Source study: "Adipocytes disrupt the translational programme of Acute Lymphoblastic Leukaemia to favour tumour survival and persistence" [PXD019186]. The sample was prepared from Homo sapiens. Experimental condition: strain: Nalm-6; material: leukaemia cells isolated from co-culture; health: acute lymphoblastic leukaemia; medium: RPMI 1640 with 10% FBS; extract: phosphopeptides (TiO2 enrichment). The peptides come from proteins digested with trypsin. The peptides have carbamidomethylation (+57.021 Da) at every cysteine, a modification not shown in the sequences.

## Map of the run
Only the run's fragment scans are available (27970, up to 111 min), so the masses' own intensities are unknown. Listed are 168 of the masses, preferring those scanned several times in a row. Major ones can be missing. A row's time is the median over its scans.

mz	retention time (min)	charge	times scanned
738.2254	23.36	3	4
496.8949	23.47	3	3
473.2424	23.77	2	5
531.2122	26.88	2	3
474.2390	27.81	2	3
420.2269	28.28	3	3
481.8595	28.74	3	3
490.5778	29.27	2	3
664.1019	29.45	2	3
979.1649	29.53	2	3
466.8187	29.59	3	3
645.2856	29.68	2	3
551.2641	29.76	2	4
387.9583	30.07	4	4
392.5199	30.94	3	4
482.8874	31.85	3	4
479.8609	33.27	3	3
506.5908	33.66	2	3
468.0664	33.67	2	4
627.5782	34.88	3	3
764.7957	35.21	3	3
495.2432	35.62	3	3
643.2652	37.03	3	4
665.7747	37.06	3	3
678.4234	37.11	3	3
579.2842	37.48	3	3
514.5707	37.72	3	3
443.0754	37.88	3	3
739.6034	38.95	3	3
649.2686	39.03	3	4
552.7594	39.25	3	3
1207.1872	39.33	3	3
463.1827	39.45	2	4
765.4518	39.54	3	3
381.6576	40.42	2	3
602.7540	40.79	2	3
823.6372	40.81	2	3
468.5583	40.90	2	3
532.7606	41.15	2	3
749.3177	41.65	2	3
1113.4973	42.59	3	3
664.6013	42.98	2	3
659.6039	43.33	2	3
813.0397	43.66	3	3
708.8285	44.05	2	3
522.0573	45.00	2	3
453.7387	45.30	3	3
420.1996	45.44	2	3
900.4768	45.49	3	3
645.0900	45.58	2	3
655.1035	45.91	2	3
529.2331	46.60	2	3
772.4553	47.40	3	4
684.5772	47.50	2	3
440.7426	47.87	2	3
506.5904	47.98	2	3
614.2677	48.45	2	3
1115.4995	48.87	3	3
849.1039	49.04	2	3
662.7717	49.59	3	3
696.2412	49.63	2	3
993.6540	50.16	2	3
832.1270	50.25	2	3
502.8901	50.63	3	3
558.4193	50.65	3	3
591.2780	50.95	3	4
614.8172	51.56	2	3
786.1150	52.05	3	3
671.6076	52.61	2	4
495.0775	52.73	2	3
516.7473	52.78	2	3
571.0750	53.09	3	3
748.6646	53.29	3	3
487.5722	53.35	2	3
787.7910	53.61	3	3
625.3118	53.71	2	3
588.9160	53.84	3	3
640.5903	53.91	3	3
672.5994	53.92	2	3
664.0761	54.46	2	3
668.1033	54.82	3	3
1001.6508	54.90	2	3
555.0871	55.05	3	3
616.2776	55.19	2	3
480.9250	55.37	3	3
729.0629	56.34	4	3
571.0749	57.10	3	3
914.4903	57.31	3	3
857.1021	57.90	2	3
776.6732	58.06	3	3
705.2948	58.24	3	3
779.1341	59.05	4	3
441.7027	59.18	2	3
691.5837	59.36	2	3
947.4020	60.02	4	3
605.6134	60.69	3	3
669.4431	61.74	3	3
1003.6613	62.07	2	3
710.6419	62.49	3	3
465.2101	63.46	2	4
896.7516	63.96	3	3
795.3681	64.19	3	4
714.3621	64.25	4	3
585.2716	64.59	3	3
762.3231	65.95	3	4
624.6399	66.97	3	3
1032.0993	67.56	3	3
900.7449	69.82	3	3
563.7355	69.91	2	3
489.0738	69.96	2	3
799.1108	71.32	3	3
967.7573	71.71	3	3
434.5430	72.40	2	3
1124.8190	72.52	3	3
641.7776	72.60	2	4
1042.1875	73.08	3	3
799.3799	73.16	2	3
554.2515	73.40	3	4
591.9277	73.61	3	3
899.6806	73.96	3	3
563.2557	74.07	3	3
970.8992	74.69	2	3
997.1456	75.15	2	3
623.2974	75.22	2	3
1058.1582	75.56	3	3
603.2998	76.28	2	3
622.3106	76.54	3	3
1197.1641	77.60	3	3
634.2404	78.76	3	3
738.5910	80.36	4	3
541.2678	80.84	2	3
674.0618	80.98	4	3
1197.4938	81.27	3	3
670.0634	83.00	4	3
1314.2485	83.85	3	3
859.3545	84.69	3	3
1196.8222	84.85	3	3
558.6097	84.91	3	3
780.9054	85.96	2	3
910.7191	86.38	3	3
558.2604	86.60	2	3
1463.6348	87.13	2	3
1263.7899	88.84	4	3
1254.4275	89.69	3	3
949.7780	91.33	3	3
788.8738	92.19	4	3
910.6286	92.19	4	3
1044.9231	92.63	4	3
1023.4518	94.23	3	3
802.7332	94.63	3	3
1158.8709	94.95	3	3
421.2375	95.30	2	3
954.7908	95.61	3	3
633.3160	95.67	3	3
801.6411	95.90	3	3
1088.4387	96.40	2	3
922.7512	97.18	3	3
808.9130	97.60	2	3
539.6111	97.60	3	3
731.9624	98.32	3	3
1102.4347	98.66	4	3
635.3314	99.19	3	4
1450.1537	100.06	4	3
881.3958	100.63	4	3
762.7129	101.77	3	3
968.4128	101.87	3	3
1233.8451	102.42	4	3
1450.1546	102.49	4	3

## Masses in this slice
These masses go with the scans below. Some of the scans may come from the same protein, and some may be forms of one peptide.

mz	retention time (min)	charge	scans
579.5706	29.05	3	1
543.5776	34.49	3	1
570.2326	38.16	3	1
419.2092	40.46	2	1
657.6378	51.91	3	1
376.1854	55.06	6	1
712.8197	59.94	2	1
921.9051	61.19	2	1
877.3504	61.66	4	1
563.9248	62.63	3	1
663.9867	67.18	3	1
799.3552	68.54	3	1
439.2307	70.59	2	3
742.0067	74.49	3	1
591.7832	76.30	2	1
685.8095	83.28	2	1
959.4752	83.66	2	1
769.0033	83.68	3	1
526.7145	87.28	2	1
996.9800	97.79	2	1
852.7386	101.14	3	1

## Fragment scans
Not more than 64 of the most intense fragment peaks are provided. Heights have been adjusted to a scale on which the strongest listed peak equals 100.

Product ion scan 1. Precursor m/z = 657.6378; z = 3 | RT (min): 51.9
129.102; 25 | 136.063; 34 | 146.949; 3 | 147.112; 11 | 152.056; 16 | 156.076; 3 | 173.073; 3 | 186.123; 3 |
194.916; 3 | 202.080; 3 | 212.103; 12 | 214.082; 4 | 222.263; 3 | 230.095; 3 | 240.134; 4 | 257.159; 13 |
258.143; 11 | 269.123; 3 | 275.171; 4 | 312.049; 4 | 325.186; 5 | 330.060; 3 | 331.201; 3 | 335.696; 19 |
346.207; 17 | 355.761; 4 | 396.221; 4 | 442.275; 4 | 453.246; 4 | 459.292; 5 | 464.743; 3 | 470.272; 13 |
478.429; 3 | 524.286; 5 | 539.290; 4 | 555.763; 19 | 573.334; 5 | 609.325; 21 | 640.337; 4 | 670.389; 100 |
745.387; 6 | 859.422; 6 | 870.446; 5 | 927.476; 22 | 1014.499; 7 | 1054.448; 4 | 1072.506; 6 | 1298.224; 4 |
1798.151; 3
Top candidate: KQNVSTSNSGS(+79.97)MPNLAQK
How sure: 90%
Other contenders: KQNVSTSNS(+79.97)GSMPNLAQK, 5%
The fragments leave the site open.
Source protein: FERM domain-containing protein 4B (FRMD4B, Q9Y2L6)
Peak annotations, taking the likeliest candidate: 147.112 y1, 275.171 y2, 346.207 y3, 459.292 y4, 573.334 y5, 670.389 y6, 335.696 y6^2, 257.159 b2, 470.272 b4, 745.387 b7, 859.422 b8, 129.102 y1-18, 258.143 y2-17, 870.446 y8-98, 927.476 y9-98, 1014.499 y10-98, 240.134 b2-17, 453.246 b4-17, 539.290 b5-18, 640.337 b6-18, 1072.506 b11-98, 442.275 a4, 202.080 int SN, 212.103 int PN, 325.186 int PNL, 396.221 int PNLA, 524.286 int PNLAQ

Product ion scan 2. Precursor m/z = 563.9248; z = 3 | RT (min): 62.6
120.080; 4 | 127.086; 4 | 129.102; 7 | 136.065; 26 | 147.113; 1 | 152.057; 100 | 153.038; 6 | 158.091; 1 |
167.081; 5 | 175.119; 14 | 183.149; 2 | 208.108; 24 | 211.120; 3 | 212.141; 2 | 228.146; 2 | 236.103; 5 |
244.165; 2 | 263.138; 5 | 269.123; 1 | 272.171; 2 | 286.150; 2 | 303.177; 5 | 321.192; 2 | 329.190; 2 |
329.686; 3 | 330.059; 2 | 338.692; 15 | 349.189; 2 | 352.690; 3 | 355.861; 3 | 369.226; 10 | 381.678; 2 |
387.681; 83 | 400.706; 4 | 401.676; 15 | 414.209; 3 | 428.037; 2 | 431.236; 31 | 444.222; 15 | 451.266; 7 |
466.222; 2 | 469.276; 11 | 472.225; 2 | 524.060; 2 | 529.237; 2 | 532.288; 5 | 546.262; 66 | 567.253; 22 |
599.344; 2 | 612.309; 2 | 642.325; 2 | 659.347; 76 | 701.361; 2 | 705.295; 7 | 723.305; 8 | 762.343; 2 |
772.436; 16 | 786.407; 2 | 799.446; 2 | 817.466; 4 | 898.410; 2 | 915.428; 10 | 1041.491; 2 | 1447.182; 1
Top candidate: KT(+79.97)SAVSS(+79.97)PLLDQQR
How sure: 40%
Other contenders: KTS(+79.97)AVSS(+79.97)PLLDQQR, 35%; KT(+79.97)SAVS(+79.97)SPLLDQQR, 10%; KTS(+79.97)AVS(+79.97)SPLLDQQR, 10%
The fragments leave the site open.
Source protein: Zinc finger CCCH domain-containing protein 13 (ZC3H13, Q5T200)
Peak annotations, taking the likeliest candidate: 175.119 y1, 303.177 y2, 431.236 y3, 546.262 y4, 659.347 y5, 772.436 y6, 567.253 b5, 158.091 y1-17, 286.150 y2-17, 414.209 y3-17, 529.237 y4-17, 642.325 y5-17, 212.141 b2-98, 469.276 b5-98, 723.305 b7-98

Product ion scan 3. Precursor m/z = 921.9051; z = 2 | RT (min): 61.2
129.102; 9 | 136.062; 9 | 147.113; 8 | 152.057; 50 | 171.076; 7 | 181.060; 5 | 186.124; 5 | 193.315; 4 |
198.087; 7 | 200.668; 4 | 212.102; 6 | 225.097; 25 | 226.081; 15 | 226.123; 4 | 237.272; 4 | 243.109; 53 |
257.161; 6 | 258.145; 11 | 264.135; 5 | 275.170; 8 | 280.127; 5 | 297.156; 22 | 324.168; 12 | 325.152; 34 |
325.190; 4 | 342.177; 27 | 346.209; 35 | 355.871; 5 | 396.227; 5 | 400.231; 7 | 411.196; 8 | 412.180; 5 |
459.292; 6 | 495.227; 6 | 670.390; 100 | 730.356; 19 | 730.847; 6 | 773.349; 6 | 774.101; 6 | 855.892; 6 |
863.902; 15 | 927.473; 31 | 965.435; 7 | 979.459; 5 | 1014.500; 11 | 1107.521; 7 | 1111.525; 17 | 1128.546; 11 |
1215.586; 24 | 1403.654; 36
Relative to scan 1, the neutral mass is about 128.10 Da lighter. Recurring here: that scan's y1, y2, y3, y4 and y6. Shifted by that mass: that scan's b4 to 342.177 (b3 here).
Top candidate: QNVSTSNSGS(+79.97)MPNLAQK
How sure: 80%
Other contenders: QNVSTSNS(+79.97)GSMPNLAQK, 15%
The fragments leave the site open.
Source protein: FERM domain-containing protein 4B (FRMD4B, Q9Y2L6)
Peak annotations, taking the likeliest candidate: 147.113 y1, 275.170 y2, 346.209 y3, 459.292 y4, 670.390 y6, 243.109 b2, 342.177 b3, 129.102 y1-18, 257.161 y2-18, 258.145 y2-17, 927.473 y9-98, 1014.500 y10-98, 1128.546 y11-98, 1215.586 y12-98, 1403.654 y14-98, 225.097 b2-18, 226.081 b2-17, 324.168 b3-18, 325.152 b3-17, 411.196 b4-18, 412.180 b4-17, 212.102 int PN, 396.227 int PNLA

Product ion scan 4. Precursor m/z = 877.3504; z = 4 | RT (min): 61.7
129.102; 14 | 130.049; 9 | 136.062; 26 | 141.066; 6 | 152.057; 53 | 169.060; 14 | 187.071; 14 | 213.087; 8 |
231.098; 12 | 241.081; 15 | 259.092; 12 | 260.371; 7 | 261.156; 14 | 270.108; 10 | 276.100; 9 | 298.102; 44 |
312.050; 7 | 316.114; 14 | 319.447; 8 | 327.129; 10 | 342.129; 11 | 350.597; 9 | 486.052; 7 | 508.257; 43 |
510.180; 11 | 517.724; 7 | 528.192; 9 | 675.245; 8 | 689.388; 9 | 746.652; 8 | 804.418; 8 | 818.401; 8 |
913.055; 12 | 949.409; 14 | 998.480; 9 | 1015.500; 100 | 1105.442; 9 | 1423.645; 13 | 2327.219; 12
Top candidate: EGEETEGS(+79.97)EEDDKENDKTEEMPNDSVLENK
How sure: 35%
Other contenders: EGEETEGSEEDDKENDKT(+79.97)EEMPNDSVLENK, 20%; none of these, 45%
The fragments leave the site open.
Source protein: Nuclear autoantigenic sperm protein (NASP, P49321), if the peptide is right
Peak annotations, taking the likeliest candidate: 261.156 y2, 689.388 y6, 804.418 y7, 1015.500 y9, 508.257 y9^2, 187.071 b2, 316.114 b3, 675.245 b6, 129.102 y1-18, 998.480 y9-17, 169.060 b2-18, 298.102 b3-18, 528.192 b5-18, 213.087 int ET-18, 231.098 int ET, 241.081 int EE-18, 259.092 int EE, 327.129 int PND

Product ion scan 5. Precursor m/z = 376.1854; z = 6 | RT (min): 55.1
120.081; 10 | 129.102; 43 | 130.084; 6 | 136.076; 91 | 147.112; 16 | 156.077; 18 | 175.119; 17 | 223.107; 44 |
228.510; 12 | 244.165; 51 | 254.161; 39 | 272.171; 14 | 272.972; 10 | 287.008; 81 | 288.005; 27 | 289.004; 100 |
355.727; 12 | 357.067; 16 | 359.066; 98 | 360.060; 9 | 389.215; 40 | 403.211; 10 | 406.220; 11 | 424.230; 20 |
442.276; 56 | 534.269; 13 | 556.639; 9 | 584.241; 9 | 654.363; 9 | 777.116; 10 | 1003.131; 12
Top candidate: unknown

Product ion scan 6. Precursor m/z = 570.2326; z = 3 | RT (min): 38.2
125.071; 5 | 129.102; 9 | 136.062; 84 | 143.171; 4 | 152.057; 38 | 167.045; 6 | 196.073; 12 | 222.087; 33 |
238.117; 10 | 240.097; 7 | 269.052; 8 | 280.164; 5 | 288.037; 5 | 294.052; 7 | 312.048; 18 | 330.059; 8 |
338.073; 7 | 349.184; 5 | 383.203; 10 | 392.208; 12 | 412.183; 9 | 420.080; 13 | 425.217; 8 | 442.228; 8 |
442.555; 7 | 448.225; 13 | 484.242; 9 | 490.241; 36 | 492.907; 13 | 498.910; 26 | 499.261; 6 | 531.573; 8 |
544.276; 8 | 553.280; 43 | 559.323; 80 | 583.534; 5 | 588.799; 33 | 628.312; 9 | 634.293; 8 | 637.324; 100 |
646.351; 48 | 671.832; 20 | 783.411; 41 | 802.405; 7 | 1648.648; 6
Top candidate: S(+79.97)TS(+79.97)PAGQHHSPISSR
How sure: 75%
Other contenders: ST(+79.97)S(+79.97)PAGQHHSPISSR, 25%
The fragments leave the site open.
Source protein: Zinc finger CCCH domain-containing protein 13 (ZC3H13, Q5T200)
Peak annotations, taking the likeliest candidate: 349.184 y3, 559.323 y5, 280.164 y5^2, 646.351 y6, 783.411 y7, 392.208 y7^2, 553.280 y10^2, 588.799 y11^2, 637.324 y12^2, 425.217 y12^3, 269.052 b2, 383.203 y7-18^2, 544.276 y10-18^2, 671.832 y13-98^2, 338.073 b3-98

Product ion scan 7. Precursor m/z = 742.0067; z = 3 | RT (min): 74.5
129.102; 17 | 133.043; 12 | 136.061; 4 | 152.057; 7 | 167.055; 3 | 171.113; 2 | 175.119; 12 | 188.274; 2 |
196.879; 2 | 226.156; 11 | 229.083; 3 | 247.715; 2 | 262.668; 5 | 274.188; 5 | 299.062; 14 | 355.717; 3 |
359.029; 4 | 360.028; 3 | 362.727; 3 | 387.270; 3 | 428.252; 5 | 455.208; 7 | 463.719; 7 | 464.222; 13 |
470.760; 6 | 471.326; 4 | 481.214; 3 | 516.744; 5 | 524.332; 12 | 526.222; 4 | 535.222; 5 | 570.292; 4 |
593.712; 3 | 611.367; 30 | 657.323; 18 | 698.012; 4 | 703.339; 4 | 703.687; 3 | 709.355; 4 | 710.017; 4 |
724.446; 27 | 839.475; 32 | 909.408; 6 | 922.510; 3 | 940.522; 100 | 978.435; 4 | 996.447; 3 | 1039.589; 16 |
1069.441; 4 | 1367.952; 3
Top candidate: KPTDGASSS(+79.97)NCVTDISHLVR
How sure: 45%
Other contenders: KPTDGASS(+79.97)SNCVTDISHLVR, 40%; KPTDGAS(+79.97)SSNCVTDISHLVR, 10%
The fragments leave the site open.
Source protein: Nuclear autoantigenic sperm protein (NASP, P49321)
Peak annotations, taking the likeliest candidate: 175.119 y1, 274.188 y2, 387.270 y3, 524.332 y4, 262.668 y4^2, 611.367 y5, 724.446 y6, 362.727 y6^2, 839.475 y7, 940.522 y8, 470.760 y8^2, 1039.589 y9, 226.156 b2, 570.292 b6, 657.323 b7, 922.510 y8-18, 709.355 precursor-98^3, 133.043 C(cam) immonium

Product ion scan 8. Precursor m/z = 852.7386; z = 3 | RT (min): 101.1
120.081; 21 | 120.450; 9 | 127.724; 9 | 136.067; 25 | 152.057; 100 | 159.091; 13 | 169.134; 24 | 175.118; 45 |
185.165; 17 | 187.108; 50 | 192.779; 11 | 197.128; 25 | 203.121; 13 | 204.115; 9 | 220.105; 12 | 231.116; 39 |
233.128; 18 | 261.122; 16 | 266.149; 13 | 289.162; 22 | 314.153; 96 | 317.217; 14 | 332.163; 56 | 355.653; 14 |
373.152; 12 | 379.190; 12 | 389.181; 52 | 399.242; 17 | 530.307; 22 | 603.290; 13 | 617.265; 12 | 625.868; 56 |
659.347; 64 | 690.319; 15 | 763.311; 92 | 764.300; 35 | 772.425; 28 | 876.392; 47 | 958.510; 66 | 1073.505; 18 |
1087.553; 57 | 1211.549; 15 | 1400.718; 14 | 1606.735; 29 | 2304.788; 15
Top candidate: IVVHCNNNQDFQEWLEQLNR
How sure: 90%
Source protein: Rho guanine nucleotide exchange factor 6 (ARHGEF6, Q15052)
Peak annotations: 175.118 y1, 289.162 y2, 530.307 y4, 659.347 y5, 772.425 y6, 958.510 y7, 1087.553 y8, 185.165 a2, 120.081 F immonium, 159.091 W immonium

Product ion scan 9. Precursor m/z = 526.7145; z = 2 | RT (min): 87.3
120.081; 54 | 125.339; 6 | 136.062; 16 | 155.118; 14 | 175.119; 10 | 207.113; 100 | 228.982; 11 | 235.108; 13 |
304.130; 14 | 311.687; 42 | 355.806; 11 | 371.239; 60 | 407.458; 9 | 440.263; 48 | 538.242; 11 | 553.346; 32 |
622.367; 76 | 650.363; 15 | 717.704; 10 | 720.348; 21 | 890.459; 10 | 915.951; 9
Top candidate: SFS(+79.97)IS(+79.97)PVR
How sure: 99%
Source protein: Protein SON (SON, P18583)
Peak annotations: 175.119 y1, 371.239 y3, 538.242 y4, 235.108 b2, 440.263 y4-98, 553.346 y5-98, 720.348 y6-98, 304.130 b3-98, 207.113 a2, 120.081 F immonium

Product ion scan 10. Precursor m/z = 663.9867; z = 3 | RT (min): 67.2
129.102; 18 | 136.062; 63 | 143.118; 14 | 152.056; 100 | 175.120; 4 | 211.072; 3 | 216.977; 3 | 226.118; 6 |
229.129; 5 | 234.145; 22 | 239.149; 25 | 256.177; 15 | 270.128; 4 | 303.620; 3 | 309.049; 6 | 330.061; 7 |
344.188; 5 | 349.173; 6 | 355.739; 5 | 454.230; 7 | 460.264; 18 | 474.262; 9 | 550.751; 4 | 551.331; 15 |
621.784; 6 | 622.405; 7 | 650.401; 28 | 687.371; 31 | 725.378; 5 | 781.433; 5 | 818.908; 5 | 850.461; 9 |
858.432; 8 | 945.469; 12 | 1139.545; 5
Top candidate: VRPPTVMS(+79.97)PSGNPQLDSK
How sure: 99%
Source protein: B-cell CLL/lymphoma 9 protein (BCL9, O00512)
Peak annotations: 234.145 y2, 349.173 y3, 687.371 y6, 344.188 y6^2, 858.432 y8, 945.469 y9, 256.177 b2, 551.331 b5, 650.401 b6, 781.433 b7, 129.102 y1-18, 818.908 y16-98^2, 239.149 b2-17, 850.461 b8-98, 474.262 b9-98^2, 622.405 a6, 226.118 int PQ, 454.230 int PQLD

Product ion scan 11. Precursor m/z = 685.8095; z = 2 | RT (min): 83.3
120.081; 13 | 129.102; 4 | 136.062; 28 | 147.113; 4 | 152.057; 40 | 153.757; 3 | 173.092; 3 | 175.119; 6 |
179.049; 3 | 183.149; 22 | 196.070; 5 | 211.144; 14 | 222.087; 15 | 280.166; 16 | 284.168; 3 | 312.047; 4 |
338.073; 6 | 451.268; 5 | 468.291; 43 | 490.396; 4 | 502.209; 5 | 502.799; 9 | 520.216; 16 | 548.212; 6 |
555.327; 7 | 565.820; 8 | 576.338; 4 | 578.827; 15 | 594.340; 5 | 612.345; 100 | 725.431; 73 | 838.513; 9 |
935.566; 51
Top candidate: S(+79.97)TS(+79.97)PIIGSPPVR
How sure: 55%
Other contenders: ST(+79.97)S(+79.97)PIIGSPPVR, 40%
The fragments leave the site open.
Source protein: Protein PAT1 homolog 1 (PATL1, Q86TB9)
Peak annotations, taking the likeliest candidate: 175.119 y1, 468.291 y4, 555.327 y5, 612.345 y6, 725.431 y7, 838.513 y8, 935.566 y9, 451.268 y4-17, 594.340 y6-18, 502.799 y10-98^2, 338.073 b3-98, 548.212 b5-98, 183.149 int PI-28, 211.144 int PI

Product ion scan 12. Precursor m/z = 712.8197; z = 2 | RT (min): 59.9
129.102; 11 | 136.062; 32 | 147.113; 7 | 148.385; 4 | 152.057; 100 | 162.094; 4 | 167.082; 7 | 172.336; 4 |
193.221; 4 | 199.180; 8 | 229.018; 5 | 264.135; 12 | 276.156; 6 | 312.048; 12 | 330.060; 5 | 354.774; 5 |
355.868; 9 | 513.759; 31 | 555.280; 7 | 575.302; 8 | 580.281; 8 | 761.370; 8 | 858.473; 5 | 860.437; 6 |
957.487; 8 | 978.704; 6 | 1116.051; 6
Top candidate: AAGTS(+79.97)PVGEIGEEK
How sure: 95%
Source protein: Protein SON (SON, P18583)
Peak annotations: 147.113 y1, 276.156 y2, 575.302 y5, 761.370 y7, 860.437 y8, 957.487 y9, 129.102 y1-18, 513.759 y10-98^2

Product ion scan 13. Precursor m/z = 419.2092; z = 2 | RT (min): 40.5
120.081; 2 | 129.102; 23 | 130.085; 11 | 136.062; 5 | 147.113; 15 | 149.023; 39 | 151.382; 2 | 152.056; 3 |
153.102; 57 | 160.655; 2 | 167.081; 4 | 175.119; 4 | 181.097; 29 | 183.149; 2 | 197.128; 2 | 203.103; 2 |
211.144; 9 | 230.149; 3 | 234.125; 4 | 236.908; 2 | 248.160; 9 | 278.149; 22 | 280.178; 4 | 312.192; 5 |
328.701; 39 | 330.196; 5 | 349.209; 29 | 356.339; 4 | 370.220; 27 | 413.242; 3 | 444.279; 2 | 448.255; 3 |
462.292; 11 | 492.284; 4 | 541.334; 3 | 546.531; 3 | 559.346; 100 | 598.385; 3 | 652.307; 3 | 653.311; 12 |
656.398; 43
Top candidate: T(+79.97)PPITTK
How sure: 99%
Source protein: Zinc finger CCCH domain-containing protein 13 (ZC3H13, Q5T200)
Peak annotations: 147.113 y1, 248.160 y2, 349.209 y3, 462.292 y4, 559.346 y5, 280.178 y5^2, 656.398 y6, 328.701 y6^2, 129.102 y1-18, 130.085 y1-17, 230.149 y2-18, 444.279 y4-18, 541.334 y5-18, 181.097 b2-98, 278.149 b3-98, 492.284 b5-98, 370.220 precursor-98^2, 183.149 int PI-28, 203.103 int TT, 211.144 int PI, 312.192 int PIT, 413.242 int PITT

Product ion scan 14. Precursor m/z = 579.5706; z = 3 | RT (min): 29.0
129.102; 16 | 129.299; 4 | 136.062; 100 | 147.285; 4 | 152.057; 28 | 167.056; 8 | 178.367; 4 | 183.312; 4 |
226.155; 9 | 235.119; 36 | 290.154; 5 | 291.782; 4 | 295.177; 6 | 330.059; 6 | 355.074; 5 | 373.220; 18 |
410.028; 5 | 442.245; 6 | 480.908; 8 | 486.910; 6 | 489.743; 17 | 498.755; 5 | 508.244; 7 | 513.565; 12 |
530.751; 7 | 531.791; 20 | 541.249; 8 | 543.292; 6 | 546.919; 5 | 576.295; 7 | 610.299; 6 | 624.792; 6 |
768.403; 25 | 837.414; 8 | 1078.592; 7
Top candidate: HPSS(+79.97)PCSVKHS(+79.97)PTR
How sure: 60%
Other contenders: HPS(+79.97)SPCSVKHS(+79.97)PTR, 15%; HPSSPCS(+79.97)VKHS(+79.97)PTR, 10%
The fragments leave the site open.
Source protein: Bromodomain-containing protein 1 (BRD1, O95696)
Peak annotations, taking the likeliest candidate: 373.220 y3, 624.792 y10^2, 235.119 b2, 442.245 y4-98, 290.154 y5-98^2, 546.919 precursor-98^3

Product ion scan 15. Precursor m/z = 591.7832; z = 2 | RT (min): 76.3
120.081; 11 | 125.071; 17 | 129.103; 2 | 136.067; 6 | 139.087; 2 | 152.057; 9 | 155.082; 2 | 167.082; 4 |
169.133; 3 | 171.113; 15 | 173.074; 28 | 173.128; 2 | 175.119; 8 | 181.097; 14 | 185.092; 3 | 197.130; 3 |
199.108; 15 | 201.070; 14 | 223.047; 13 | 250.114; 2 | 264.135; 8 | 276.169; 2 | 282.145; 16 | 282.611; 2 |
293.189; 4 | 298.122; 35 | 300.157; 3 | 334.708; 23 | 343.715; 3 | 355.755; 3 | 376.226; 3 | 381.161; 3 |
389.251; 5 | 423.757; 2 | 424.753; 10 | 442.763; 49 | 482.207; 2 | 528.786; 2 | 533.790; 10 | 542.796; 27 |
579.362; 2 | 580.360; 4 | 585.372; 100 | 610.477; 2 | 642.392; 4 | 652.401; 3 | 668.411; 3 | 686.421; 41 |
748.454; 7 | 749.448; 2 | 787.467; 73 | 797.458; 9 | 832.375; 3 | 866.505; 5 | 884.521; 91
Top candidate: S(+79.97)MPTTPVLTR
How sure: 99%
Source protein: FERM domain-containing protein 4B (FRMD4B, Q9Y2L6)
Peak annotations: 175.119 y1, 276.169 y2, 389.251 y3, 585.372 y5, 293.189 y5^2, 686.421 y6, 343.715 y6^2, 787.467 y7, 884.521 y8, 442.763 y8^2, 668.411 y6-18, 334.708 y6-18^2, 866.505 y8-18, 201.070 b2-98, 298.122 b3-98, 542.796 precursor-98^2, 169.133 int PV-28, 171.113 int PT-28, 181.097 int PT-18, 197.130 int PV, 199.108 int PT, 282.145 int PTT-18, 300.157 int PTT

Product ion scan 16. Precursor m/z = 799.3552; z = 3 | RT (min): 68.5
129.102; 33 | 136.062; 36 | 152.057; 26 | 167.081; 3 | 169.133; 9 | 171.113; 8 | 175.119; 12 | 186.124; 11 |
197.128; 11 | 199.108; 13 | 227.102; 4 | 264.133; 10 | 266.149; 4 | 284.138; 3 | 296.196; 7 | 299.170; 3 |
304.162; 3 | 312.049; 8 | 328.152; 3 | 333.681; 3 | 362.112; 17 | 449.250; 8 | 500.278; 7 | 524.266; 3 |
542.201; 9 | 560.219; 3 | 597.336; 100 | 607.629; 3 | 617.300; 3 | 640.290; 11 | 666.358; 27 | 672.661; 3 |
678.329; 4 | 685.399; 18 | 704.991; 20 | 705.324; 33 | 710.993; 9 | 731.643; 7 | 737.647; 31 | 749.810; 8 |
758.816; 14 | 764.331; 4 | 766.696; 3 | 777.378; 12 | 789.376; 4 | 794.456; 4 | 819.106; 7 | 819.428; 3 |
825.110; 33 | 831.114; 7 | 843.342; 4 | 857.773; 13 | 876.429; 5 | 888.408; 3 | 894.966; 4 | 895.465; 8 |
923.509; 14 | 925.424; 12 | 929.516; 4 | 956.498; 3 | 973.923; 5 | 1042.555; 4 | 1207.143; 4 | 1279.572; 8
Top candidate: GKPPS(+79.97)PTPWSGSNMKS(+79.97)PPVER
How sure: 90%
Source protein: Centrosomal protein CCDC61 (CCDC61, Q9Y6R9)
Peak annotations: 175.119 y1, 304.162 y2, 500.278 y4, 597.336 y5, 299.170 y5^2, 764.331 y6, 925.424 y16^2, 737.647 y19^3, 186.124 b2, 666.358 y6-98, 333.681 y6-98^2, 794.456 y7-98, 777.378 y14-98^2, 876.429 y16-98^2, 266.149 b3-17, 449.250 b5-98, 766.696 precursor-98^3, 362.112 int PPS(+79.97)

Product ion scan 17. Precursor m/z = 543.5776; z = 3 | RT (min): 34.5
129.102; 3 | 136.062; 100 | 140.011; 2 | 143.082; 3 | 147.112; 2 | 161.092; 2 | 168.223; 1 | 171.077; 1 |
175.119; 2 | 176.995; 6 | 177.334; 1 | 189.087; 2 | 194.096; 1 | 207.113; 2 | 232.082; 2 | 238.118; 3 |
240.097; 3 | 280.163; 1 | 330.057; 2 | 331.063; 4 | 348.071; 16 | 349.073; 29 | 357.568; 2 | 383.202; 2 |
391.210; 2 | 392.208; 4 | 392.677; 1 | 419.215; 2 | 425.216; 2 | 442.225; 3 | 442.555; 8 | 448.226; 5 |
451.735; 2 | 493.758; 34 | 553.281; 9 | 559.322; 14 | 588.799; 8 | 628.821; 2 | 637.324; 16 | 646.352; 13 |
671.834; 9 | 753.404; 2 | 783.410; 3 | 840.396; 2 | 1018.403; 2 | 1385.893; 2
Top candidate: STS(+79.97)PAGQHHSPISSR
How sure: 99%
Source protein: Zinc finger CCCH domain-containing protein 13 (ZC3H13, Q5T200)
Peak annotations: 175.119 y1, 559.322 y5, 280.163 y5^2, 646.352 y6, 783.410 y7, 392.208 y7^2, 553.281 y10^2, 588.799 y11^2, 637.324 y12^2, 425.216 y12^3, 189.087 b2, 383.202 y7-18^2, 451.735 y8-18^2, 671.834 y13-98^2, 171.077 b2-18, 161.092 a2

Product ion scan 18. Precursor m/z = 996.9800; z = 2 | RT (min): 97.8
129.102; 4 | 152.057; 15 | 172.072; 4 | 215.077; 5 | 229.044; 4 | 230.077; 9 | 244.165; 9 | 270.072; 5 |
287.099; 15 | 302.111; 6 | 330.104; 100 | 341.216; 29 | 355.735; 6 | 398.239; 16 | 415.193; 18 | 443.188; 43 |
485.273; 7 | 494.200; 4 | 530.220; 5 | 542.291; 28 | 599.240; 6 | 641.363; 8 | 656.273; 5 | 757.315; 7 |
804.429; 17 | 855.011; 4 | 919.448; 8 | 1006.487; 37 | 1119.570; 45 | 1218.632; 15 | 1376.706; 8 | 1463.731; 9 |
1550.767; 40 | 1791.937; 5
Top candidate: QNEASSHIQDDMHLVIR
How sure: 60%
Other contenders: none of these, 40%
Source protein: Fanconi anemia group D2 protein (FANCD2, Q9BXW9), if the peptide is right
Peak annotations: 1376.706 y11, 1463.731 y12, 1550.767 y13, 443.188 b4, 530.220 b5, 599.240 b6-18, 415.193 a4

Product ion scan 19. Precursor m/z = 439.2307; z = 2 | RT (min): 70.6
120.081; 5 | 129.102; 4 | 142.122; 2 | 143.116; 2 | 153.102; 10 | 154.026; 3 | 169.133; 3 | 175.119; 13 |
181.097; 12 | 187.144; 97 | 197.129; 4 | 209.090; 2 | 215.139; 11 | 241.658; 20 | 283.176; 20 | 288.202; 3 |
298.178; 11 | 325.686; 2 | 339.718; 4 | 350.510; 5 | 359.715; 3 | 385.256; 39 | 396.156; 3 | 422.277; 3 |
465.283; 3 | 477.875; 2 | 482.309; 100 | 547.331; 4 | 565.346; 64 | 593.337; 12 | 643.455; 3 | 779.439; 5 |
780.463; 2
Top candidate: TLT(+79.97)PPLR
How sure: 99%
Source protein: Zinc finger CCCH domain-containing protein 13 (ZC3H13, Q5T200)
Peak annotations: 175.119 y1, 288.202 y2, 385.256 y3, 482.309 y4, 241.658 y4^2, 215.139 b2, 396.156 b3, 465.283 y4-17, 565.346 y5-98, 283.176 y5-98^2, 339.718 y6-98^2, 197.129 b2-18, 298.178 b3-98, 187.144 a2

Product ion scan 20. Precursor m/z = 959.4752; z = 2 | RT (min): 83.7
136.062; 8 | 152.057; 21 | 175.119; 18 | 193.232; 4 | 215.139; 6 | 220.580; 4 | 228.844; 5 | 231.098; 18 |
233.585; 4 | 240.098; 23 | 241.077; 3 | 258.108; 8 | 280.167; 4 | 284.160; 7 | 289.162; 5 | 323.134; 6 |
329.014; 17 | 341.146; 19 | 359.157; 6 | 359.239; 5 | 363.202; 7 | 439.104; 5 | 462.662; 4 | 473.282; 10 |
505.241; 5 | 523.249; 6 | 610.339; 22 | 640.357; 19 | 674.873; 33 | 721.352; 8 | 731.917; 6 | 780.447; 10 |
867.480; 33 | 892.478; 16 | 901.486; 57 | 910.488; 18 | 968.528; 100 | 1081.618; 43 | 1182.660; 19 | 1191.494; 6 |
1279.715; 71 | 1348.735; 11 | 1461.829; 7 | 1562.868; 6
Top candidate: EQTLS(+79.97)PTITSGLHNIAR
How sure: 99%
Source protein: Protein transport protein Sec31A (SEC31A, O94979)
Peak annotations: 175.119 y1, 359.239 y3, 473.282 y4, 610.339 y5, 780.447 y7, 867.480 y8, 968.528 y9, 1081.618 y10, 1182.660 y11, 1279.715 y12, 640.357 y12^2, 258.108 b2, 359.157 b3, 1348.735 y13-98, 674.873 y13-98^2, 1461.829 y14-98, 1562.868 y15-98, 240.098 b2-18, 341.146 b3-18, 910.488 precursor-98^2, 215.139 int TL

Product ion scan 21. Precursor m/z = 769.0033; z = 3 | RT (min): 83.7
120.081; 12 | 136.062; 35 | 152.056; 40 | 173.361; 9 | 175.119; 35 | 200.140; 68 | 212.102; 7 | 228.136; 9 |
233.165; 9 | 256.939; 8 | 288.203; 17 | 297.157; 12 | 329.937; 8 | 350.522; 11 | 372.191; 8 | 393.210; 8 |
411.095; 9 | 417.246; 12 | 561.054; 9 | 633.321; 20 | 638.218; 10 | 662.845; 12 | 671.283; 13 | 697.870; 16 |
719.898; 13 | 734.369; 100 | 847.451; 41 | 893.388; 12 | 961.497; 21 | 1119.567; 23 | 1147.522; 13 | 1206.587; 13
Top candidate: NIS(+79.97)QDMTQTSGTNLTSEELR
How sure: 98%
Source protein: Ataxin-3 (ATXN3, P54252)
Peak annotations: 175.119 y1, 288.203 y2, 417.246 y3, 633.321 y5, 734.369 y6, 847.451 y7, 961.497 y8, 1119.567 y10, 1206.587 y11, 228.136 b2, 638.218 b5, 297.157 b3-98, 671.283 b6-98, 200.140 a2

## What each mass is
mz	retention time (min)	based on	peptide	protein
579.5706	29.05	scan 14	HPSS(+79.97)PCSVKHS(+79.97)PTR (site uncertain)	BRD1
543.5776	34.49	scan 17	STS(+79.97)PAGQHHSPISSR	ZC3H13
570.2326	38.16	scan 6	S(+79.97)TS(+79.97)PAGQHHSPISSR (site uncertain)	ZC3H13
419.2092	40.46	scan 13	T(+79.97)PPITTK	ZC3H13
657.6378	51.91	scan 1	KQNVSTSNSGS(+79.97)MPNLAQK (site uncertain)	FRMD4B
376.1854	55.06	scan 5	unknown	-
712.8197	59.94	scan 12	AAGTS(+79.97)PVGEIGEEK	SON
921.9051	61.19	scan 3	QNVSTSNSGS(+79.97)MPNLAQK (site uncertain)	FRMD4B
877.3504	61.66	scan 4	EGEETEGS(+79.97)EEDDKENDKTEEMPNDSVLENK (only a guess)	NASP, if the peptide is right
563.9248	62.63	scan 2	KT(+79.97)SAVSS(+79.97)PLLDQQR (site uncertain)	ZC3H13
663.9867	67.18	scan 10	VRPPTVMS(+79.97)PSGNPQLDSK	BCL9
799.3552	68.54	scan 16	GKPPS(+79.97)PTPWSGSNMKS(+79.97)PPVER	CCDC61
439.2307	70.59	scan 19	TLT(+79.97)PPLR	ZC3H13
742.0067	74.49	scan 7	KPTDGASSS(+79.97)NCVTDISHLVR (site uncertain)	NASP
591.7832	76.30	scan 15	S(+79.97)MPTTPVLTR	FRMD4B
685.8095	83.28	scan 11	S(+79.97)TS(+79.97)PIIGSPPVR (site uncertain)	PATL1
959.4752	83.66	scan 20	EQTLS(+79.97)PTITSGLHNIAR	SEC31A
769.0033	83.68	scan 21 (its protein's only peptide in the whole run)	NIS(+79.97)QDMTQTSGTNLTSEELR	ATXN3 (rests on one peptide)
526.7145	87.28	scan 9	SFS(+79.97)IS(+79.97)PVR	SON
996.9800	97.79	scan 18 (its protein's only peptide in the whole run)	QNEASSHIQDDMHLVIR (uncertain)	FANCD2, if the peptide is right (rests on one peptide)
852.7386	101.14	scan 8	IVVHCNNNQDFQEWLEQLNR	ARHGEF6

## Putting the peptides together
- Scans 1, 3 and 15: 3 peptides of FERM domain-containing protein 4B (FRMD4B, Q9Y2L6). These scans cover residues 662-671 and 768-785 of its 1034 residues.
- Scans 2, 6, 13, 17 and 19: 4 peptides of Zinc finger CCCH domain-containing protein 13 (ZC3H13, Q5T200). These scans cover residues 236-249, 316-330, 362-368 and 1033-1039 of its 1668 residues.
- Scans 9 and 12: 2 peptides of Protein SON (SON, P18583). These scans cover residues 1552-1565 and 2009-2016 of its 2426 residues.